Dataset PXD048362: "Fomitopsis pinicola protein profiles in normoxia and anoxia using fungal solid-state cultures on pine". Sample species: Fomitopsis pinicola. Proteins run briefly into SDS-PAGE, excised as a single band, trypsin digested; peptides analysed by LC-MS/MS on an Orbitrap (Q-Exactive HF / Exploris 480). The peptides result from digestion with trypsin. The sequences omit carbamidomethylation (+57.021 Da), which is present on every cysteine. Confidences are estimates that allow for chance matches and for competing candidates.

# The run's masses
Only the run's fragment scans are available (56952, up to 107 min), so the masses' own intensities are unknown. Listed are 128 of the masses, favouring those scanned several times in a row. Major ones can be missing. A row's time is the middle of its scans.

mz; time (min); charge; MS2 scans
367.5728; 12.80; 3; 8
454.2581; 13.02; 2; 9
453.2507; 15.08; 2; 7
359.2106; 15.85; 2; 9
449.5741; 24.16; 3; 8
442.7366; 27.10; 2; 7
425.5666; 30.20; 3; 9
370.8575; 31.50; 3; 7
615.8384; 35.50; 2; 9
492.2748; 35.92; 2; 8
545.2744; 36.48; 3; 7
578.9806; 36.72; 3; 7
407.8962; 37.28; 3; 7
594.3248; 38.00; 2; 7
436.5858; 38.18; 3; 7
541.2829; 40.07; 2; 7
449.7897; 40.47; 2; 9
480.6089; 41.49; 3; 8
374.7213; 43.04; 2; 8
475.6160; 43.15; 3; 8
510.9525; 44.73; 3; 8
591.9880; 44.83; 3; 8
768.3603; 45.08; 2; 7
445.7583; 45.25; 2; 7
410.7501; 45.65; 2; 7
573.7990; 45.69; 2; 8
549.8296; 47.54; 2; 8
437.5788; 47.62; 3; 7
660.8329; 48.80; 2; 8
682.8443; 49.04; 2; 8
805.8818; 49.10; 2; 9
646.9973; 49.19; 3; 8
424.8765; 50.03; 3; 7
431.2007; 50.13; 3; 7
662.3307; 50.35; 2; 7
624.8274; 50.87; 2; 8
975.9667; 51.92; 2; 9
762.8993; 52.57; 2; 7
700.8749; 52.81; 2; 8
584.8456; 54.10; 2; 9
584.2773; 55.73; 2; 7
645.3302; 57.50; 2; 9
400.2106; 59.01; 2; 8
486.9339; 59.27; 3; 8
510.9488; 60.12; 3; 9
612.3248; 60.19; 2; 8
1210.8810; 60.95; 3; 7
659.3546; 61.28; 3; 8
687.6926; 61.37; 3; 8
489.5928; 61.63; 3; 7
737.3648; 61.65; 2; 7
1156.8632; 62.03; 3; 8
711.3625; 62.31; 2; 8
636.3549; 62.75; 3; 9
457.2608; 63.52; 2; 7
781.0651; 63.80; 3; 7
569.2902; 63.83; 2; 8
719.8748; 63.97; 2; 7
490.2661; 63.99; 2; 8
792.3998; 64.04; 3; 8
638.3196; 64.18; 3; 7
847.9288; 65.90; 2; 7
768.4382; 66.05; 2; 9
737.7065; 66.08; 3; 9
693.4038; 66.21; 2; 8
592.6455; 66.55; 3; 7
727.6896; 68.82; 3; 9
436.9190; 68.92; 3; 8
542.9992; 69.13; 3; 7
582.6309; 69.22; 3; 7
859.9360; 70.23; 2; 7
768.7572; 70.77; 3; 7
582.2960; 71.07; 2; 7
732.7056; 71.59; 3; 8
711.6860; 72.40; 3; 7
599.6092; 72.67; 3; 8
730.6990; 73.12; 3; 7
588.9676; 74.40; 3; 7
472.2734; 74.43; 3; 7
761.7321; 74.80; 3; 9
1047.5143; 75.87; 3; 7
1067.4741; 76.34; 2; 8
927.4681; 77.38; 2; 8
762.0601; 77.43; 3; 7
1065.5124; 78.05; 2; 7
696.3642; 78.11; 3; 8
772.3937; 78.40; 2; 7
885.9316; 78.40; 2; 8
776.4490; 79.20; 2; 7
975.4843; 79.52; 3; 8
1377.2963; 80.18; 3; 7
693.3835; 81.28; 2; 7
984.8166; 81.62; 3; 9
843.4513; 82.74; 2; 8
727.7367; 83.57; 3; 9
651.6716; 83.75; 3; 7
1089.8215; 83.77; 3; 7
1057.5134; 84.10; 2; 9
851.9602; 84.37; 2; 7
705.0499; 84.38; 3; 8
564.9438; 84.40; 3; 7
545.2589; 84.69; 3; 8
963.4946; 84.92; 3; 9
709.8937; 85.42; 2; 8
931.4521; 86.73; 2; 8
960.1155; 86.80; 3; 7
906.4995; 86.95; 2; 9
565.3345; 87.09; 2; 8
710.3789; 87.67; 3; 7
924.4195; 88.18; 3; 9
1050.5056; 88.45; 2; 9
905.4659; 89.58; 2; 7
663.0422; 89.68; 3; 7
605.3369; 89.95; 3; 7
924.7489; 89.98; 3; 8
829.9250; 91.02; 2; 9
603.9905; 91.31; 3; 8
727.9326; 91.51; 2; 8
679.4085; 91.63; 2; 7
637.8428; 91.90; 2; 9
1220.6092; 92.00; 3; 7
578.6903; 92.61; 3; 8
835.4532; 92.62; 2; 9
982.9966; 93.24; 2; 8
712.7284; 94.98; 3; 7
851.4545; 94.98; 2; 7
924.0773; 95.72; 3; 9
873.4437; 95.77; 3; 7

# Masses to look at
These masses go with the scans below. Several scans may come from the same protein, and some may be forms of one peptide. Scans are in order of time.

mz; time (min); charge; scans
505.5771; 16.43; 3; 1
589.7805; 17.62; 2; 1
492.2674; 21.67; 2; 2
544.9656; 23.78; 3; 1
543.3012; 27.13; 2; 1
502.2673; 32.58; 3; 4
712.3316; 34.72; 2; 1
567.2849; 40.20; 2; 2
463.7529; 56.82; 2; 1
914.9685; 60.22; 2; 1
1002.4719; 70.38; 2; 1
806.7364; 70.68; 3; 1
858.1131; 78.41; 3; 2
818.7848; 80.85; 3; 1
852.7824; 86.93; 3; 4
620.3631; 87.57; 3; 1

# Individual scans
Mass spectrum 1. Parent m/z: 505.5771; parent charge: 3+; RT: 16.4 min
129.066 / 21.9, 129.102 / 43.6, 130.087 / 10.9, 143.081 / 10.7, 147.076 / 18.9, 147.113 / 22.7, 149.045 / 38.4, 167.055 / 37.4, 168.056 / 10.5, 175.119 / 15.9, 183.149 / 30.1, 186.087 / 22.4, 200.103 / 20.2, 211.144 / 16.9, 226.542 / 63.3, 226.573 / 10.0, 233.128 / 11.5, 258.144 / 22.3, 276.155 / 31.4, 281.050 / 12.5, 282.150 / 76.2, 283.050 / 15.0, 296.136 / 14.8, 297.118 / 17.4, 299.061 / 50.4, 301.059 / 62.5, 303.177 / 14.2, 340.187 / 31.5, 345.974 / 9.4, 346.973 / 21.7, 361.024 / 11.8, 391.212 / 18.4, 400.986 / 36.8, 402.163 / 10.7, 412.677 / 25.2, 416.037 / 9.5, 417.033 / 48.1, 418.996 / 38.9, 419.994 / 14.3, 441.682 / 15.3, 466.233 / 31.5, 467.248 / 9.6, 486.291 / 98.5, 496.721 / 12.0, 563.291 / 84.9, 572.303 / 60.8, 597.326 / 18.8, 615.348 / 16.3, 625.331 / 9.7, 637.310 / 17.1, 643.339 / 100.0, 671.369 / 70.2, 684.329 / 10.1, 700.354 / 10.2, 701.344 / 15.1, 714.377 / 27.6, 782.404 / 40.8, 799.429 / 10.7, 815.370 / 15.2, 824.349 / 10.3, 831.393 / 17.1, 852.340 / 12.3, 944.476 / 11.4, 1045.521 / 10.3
Peptide candidates:
  SSTGHTIMHPYGAR - 99%
Source protein: Glutamate decarboxylase (FOMPIDRAFT_1056929, S8ESI2, Fomitopsis schrenkii)
Assignments:
563.291: y5
282.150: y5^2
147.076: a2
831.393: y7
175.119: y1
815.370: b8
303.177: y3
944.476: y8
1045.521: y9
700.354: y6
684.329: b7
Probably co-isolated: KLDSGAAAQGQPIEK (3+, m/z 504.94): y1 147.113, y2 276.155, y4 486.291, b6 572.303, b7 643.339, y6 671.369, b8 714.377, y7 799.429

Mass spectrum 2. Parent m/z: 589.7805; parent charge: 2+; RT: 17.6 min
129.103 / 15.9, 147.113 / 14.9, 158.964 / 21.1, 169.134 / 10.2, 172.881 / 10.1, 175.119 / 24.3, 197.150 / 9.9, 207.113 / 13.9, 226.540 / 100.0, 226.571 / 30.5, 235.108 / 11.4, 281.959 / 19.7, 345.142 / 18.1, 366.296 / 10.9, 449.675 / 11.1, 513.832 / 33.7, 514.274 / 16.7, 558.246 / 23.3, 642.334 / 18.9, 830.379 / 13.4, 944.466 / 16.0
Peptide candidates:
  SFNSTGAPGAGGR - 90%
Source protein: Actin cytoskeleton-regulatory complex protein PAN1 (FOMPIDRAFT_1031532, S8E0R5, Fomitopsis schrenkii)
Assignments:
175.119: y1
642.334: y8
514.274: y6
207.113: a2
235.108: b2

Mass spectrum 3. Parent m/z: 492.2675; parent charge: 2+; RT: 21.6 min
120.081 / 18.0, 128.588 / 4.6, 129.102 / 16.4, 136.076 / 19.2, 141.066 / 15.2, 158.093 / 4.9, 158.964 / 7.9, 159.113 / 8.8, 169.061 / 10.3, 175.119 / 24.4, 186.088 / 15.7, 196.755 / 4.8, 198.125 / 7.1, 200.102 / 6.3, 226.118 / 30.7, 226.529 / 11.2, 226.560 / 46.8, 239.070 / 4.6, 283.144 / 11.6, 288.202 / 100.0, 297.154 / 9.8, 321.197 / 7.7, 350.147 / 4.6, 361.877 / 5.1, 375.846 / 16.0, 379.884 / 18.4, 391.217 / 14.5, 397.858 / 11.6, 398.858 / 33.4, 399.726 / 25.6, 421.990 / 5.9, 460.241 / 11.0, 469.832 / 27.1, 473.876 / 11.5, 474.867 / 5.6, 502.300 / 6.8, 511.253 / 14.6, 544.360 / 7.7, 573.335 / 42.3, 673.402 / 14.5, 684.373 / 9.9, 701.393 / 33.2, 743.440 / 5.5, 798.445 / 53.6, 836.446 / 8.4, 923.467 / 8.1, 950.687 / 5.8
Peptide candidates:
  ANPQAVDIR - 99%
Source protein: Uncharacterized protein (FOMPIDRAFT_1063307, S8EX32, Fomitopsis schrenkii)
Assignments:
288.202: y2
798.445: y7
573.335: y5
701.393: y6
226.118: int. PQ
399.726: y7^2
175.119: y1
186.088: b2
511.253: int. PQAVD
391.217: y7-NH3^2
283.144: b3
169.061: b2-NH3
684.373: y6-NH3
297.154: int. PQA
198.125: int. PQ-CO
502.300: y4
200.102: int. QA
158.093: a2

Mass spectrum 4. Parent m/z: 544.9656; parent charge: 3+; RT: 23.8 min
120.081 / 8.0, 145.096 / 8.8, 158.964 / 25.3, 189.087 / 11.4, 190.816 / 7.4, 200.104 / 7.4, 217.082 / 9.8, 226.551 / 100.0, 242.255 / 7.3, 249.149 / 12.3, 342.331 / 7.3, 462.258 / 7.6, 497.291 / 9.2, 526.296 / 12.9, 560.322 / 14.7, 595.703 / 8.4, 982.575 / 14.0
Peptide candidates:
  TDTPVHALSTLGHRK - 90%
Source protein: Glutamate decarboxylase (FOMPIDRAFT_1056929, S8ESI2, Fomitopsis schrenkii)
Assignments:
560.322: y10^2
982.575: y9
249.149: y4^2
189.087: a2
217.082: b2
497.291: y4

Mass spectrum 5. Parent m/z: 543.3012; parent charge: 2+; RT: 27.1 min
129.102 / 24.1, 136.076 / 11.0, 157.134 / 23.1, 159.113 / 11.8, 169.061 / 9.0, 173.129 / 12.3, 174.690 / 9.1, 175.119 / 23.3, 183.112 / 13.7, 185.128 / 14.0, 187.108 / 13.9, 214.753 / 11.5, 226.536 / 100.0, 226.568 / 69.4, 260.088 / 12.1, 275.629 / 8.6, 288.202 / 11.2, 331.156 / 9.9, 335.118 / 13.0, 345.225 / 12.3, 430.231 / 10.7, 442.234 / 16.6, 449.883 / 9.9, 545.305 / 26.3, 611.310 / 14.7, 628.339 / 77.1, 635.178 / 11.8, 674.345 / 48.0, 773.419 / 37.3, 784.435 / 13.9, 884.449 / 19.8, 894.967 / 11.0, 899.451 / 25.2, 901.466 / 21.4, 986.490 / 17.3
Peptide candidates:
  LAQVEAEVAR - 99%
Source protein: Autophagy-related protein 27 (FOMPIDRAFT_1116252, S8FZ69, Fomitopsis schrenkii)
Assignments:
674.345: y6
773.419: y7
545.305: y5
175.119: y1
157.134: a2
901.466: y8
884.449: y8-NH3
442.234: y8-H2O^2
185.128: b2
345.225: y3

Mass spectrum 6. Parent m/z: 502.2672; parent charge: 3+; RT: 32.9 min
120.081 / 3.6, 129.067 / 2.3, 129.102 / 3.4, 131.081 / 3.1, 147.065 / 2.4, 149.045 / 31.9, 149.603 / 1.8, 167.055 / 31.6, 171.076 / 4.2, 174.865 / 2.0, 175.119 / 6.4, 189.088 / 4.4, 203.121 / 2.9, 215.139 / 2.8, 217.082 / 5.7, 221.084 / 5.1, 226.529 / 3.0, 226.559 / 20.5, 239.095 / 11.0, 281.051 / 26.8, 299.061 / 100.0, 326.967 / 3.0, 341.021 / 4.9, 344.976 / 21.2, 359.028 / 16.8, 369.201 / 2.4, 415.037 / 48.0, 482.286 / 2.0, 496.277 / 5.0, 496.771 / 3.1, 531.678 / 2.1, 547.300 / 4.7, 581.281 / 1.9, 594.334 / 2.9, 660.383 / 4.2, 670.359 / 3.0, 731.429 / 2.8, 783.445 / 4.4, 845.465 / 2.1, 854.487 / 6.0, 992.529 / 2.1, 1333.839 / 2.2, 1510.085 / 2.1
Compared with scan 4, the neutral mass is about 128.10 Da lighter. Shared peaks include scan 4's b2. Moved by the same mass, divided by the ion's charge: scan 4's y4 to 369.201 (y3 here), y9 to 854.487 (y8 here), y10^2 to 496.277 (y9^2 here).
Peptide candidates:
  TDTPVHALSTLGHR - 90%
Source protein: Glutamate decarboxylase (FOMPIDRAFT_1056929, S8ESI2, Fomitopsis schrenkii)
Assignments:
175.119: y1
854.487: y8
217.082: b2
496.277: y9^2
189.088: a2
783.445: y7
670.359: y6
594.334: y11^2
369.201: y3
482.286: y4

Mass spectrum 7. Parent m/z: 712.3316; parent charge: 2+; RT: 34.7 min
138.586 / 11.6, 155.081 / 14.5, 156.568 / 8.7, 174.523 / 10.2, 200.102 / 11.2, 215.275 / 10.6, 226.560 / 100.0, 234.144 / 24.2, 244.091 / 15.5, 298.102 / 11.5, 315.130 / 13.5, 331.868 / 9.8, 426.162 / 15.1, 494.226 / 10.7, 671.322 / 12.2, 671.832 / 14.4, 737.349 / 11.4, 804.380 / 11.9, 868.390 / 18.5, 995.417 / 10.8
Peptide candidates:
  QADQLMM(ox)ENISK - 85%
  QADQLM(ox)MENISK - 5%
The peaks do not settle the modification site.
Source protein: Glutamate decarboxylase (FOMPIDRAFT_1056929, S8ESI2, Fomitopsis schrenkii)
Assignments (best match):
234.144: y2
868.390: y7
426.162: b4-NH3
315.130: b3
298.102: b3-NH3
737.349: y6
200.102: b2

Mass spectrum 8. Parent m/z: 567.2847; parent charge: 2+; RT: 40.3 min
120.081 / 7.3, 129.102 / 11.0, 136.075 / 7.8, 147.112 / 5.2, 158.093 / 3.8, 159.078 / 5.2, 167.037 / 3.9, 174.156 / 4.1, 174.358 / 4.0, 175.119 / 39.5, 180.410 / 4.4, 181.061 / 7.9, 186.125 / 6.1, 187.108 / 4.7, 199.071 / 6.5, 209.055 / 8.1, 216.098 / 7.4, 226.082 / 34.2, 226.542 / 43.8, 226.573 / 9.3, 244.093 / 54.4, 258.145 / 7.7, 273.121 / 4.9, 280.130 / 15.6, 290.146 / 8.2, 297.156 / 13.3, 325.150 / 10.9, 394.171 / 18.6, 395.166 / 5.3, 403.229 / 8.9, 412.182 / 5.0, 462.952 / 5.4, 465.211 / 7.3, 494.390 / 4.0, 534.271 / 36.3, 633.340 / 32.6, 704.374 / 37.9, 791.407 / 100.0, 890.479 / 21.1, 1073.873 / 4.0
Peptide candidates:
  ENVSAVMIDR - 99%
Source protein: Glutamate decarboxylase (FOMPIDRAFT_1056929, S8ESI2, Fomitopsis schrenkii)
Assignments:
791.407: y7
244.093: b2
175.119: y1
704.374: y6
534.271: y4
226.082: b2-H2O
633.340: y5
890.479: y8
325.150: b3-H2O
403.229: y3
290.146: y2
258.145: int. VSA
216.098: a2
159.078: int. SA
412.182: b4-H2O
273.121: y2-NH3
187.108: int. VS
158.093: y1-NH3

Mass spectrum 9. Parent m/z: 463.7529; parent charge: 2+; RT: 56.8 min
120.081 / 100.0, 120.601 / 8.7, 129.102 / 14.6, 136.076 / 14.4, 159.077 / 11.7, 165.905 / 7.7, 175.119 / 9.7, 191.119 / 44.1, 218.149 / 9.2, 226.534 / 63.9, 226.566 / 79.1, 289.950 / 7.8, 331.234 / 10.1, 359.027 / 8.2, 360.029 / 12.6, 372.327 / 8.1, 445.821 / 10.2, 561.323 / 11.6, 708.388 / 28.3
Peptide candidates: none found

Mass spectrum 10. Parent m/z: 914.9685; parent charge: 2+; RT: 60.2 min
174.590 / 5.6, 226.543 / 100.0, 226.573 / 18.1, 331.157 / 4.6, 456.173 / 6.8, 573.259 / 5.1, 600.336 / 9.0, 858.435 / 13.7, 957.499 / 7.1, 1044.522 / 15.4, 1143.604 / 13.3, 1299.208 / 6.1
Peptide candidates:
  ETGADVIVSVGGGSPVDAAK - 90%
Source protein: Uncharacterized protein (FOMPIDRAFT_1063307, S8EX32, Fomitopsis schrenkii)
Assignments:
1044.522: y12
858.435: y10
1143.604: y13
600.336: y6
957.499: y11
456.173: b5-H2O
573.259: b6

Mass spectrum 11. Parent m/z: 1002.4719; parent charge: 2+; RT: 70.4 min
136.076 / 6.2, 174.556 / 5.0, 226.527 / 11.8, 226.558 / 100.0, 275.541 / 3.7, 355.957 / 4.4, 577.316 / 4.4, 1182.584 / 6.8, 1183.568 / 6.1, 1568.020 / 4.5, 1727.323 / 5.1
Peptide candidates:
  YDSTNLQGQYAWTDTLK - 60%
Source protein: Uncharacterized protein (FOMPIDRAFT_1063307, S8EX32, Fomitopsis schrenkii), if the peptide is right
Assignments:
1182.584: y10
136.076: Imm-Y
577.316: y5

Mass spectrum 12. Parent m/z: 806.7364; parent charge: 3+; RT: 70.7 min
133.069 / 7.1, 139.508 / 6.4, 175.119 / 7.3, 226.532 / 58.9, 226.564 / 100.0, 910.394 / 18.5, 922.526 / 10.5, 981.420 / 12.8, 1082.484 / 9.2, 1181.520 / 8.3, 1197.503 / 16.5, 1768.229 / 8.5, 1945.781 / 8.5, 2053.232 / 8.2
Peptide candidates:
  LDGKPVQLALWDTAGQEEYER - 90%
Source protein: Ras-domain-containing protein (DAEQUDRAFT_726609, A0A165QEF2, Daedalea quercina)
Assignments:
910.394: y7
1197.503: y10
981.420: y8
922.526: b9
1082.484: y9
175.119: y1

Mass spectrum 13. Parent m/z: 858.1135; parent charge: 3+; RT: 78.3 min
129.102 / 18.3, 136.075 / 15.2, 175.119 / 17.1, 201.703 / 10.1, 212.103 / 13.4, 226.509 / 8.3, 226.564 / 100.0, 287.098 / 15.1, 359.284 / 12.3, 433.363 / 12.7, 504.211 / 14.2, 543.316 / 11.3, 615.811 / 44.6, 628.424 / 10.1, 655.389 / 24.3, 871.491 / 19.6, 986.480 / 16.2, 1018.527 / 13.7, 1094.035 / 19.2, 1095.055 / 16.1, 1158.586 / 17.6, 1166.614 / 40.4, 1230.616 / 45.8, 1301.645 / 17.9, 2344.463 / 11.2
Peptide candidates:
  AKGWIVPNYELAPDM(ox)QDVQILR - 90%
Source protein: Glutamate decarboxylase (FOMPIDRAFT_1056929, S8ESI2, Fomitopsis schrenkii)
Assignments:
1230.616: y10
615.811: y10^2
1166.614: y10-CH4SO
655.389: b6
871.491: y7
1301.645: y11
1158.586: b10
175.119: y1
136.075: Imm-Y
1018.527: y8
212.103: int. PN
628.424: y5

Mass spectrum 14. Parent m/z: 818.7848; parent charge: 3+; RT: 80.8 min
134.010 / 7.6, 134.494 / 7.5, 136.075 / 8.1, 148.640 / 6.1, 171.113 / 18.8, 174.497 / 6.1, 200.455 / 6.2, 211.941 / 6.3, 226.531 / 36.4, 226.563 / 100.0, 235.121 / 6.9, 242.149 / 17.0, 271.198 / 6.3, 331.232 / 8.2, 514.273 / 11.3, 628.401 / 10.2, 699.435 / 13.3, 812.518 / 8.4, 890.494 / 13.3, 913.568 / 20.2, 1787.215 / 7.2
Peptide candidates:
  LGAAYSIPHGITSCLTLAPTVALK - 90%
Source protein: Uncharacterized protein (FOMPIDRAFT_1063307, S8EX32, Fomitopsis schrenkii)
Assignments:
913.568: y9
171.113: b2
242.149: b3
699.435: y7
628.401: y6
812.518: y8
331.232: y3
136.075: Imm-Y

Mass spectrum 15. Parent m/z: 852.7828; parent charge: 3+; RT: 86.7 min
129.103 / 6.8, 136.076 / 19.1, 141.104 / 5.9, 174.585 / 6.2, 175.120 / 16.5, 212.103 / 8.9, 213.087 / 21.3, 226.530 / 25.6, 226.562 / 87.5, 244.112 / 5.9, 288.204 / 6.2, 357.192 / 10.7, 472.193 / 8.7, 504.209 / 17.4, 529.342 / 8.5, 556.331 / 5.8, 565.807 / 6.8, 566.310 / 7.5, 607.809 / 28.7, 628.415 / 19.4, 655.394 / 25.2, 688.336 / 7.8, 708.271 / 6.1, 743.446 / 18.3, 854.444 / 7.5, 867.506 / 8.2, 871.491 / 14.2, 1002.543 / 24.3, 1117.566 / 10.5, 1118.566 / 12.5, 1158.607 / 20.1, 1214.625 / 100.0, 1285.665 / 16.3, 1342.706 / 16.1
Against scan 13, the neutral mass is about 15.99 Da lighter. Shared peaks include that scan's b6, b10, y1, y5 and y7. Moved by the same mass, divided by the ion's charge: that scan's y8 to 1002.543, y10 to 1214.625, y10^2 to 607.809, y11 to 1285.665.
Peptide candidates:
  AKGWIVPNYELAPDMQDVQILR - 99%
Source protein: Glutamate decarboxylase (FOMPIDRAFT_1056929, S8ESI2, Fomitopsis schrenkii)
Assignments:
1214.625: y10
607.809: y10^2
655.394: b6
1002.543: y8
213.087: int. PD
1158.607: b10
628.415: y5
136.076: Imm-Y
743.446: y6
504.209: int. PNYE
175.120: y1
1285.665: y11
1342.706: b12
871.491: y7
1118.566: y9+i
357.192: int. GWI
1117.566: y9
212.103: int. PN
529.342: y4
688.336: int. PNYELA
288.204: y2
556.331: b5

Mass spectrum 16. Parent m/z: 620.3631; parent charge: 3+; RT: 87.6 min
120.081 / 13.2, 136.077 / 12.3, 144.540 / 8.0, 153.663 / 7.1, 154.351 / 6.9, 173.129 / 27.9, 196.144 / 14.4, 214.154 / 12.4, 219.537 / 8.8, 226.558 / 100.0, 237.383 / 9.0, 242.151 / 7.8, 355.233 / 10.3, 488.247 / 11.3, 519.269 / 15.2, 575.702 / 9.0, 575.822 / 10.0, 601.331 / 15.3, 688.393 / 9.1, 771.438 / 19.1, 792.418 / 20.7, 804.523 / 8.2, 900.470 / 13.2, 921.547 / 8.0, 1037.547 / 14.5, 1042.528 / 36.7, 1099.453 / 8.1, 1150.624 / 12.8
Peptide candidates:
  QILLQILHEAVIESPR - 99%
Source protein: Uncharacterized protein (FOMPIDRAFT_1021769, S8G2F5, Fomitopsis schrenkii)
Assignments:
771.438: y7
601.331: y5
519.269: y9^2
1037.547: y9
900.470: y8
1150.624: y10
214.154: a2
488.247: y4
355.233: b3
575.822: y10^2
804.523: b7-H2O
242.151: b2

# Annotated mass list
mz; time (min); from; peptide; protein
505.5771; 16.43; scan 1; SSTGHTIMHPYGAR; Glutamate decarboxylase (S8ESI2)
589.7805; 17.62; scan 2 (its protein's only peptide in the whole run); SFNSTGAPGAGGR; Actin cytoskeleton-regulatory complex protein PAN1 (S8E0R5) (rests on one peptide)
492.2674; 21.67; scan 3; ANPQAVDIR; Uncharacterized protein (S8EX32)
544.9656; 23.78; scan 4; TDTPVHALSTLGHRK; Glutamate decarboxylase (S8ESI2)
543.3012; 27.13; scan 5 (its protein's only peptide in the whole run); LAQVEAEVAR; Autophagy-related protein 27 (S8FZ69) (rests on one peptide)
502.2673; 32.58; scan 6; TDTPVHALSTLGHR; Glutamate decarboxylase (S8ESI2)
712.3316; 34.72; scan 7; QADQLMM(ox)ENISK (site uncertain); Glutamate decarboxylase (S8ESI2)
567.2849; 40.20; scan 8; ENVSAVMIDR; Glutamate decarboxylase (S8ESI2)
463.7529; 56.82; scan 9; unknown; -
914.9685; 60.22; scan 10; ETGADVIVSVGGGSPVDAAK; Uncharacterized protein (S8EX32)
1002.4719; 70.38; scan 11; YDSTNLQGQYAWTDTLK (uncertain); Uncharacterized protein (S8EX32), if the peptide is right
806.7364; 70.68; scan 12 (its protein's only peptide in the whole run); LDGKPVQLALWDTAGQEEYER; Ras-domain-containing protein (A0A165QEF2) (rests on one peptide)
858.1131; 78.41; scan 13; AKGWIVPNYELAPDM(ox)QDVQILR; Glutamate decarboxylase (S8ESI2)
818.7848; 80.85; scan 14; LGAAYSIPHGITSCLTLAPTVALK; Uncharacterized protein (S8EX32)
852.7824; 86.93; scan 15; AKGWIVPNYELAPDMQDVQILR; Glutamate decarboxylase (S8ESI2)
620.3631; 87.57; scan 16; QILLQILHEAVIESPR; Uncharacterized protein (S8G2F5)

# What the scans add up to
- Scans 1, 4, 6, 7, 8, 13 and 15: 6 peptides of Glutamate decarboxylase (FOMPIDRAFT_1056929, S8ESI2, Fomitopsis schrenkii). These scans cover residues 27-40, 90-101, 446-467, 472-481 and 496-510 of its 535 residues.
- Scans 3, 10 and 14: 3 peptides of Uncharacterized protein (FOMPIDRAFT_1063307, S8EX32, Fomitopsis schrenkii). These scans cover residues 103-122, 236-244 and 276-299 of its 387 residues. Scan 11 may belong here too.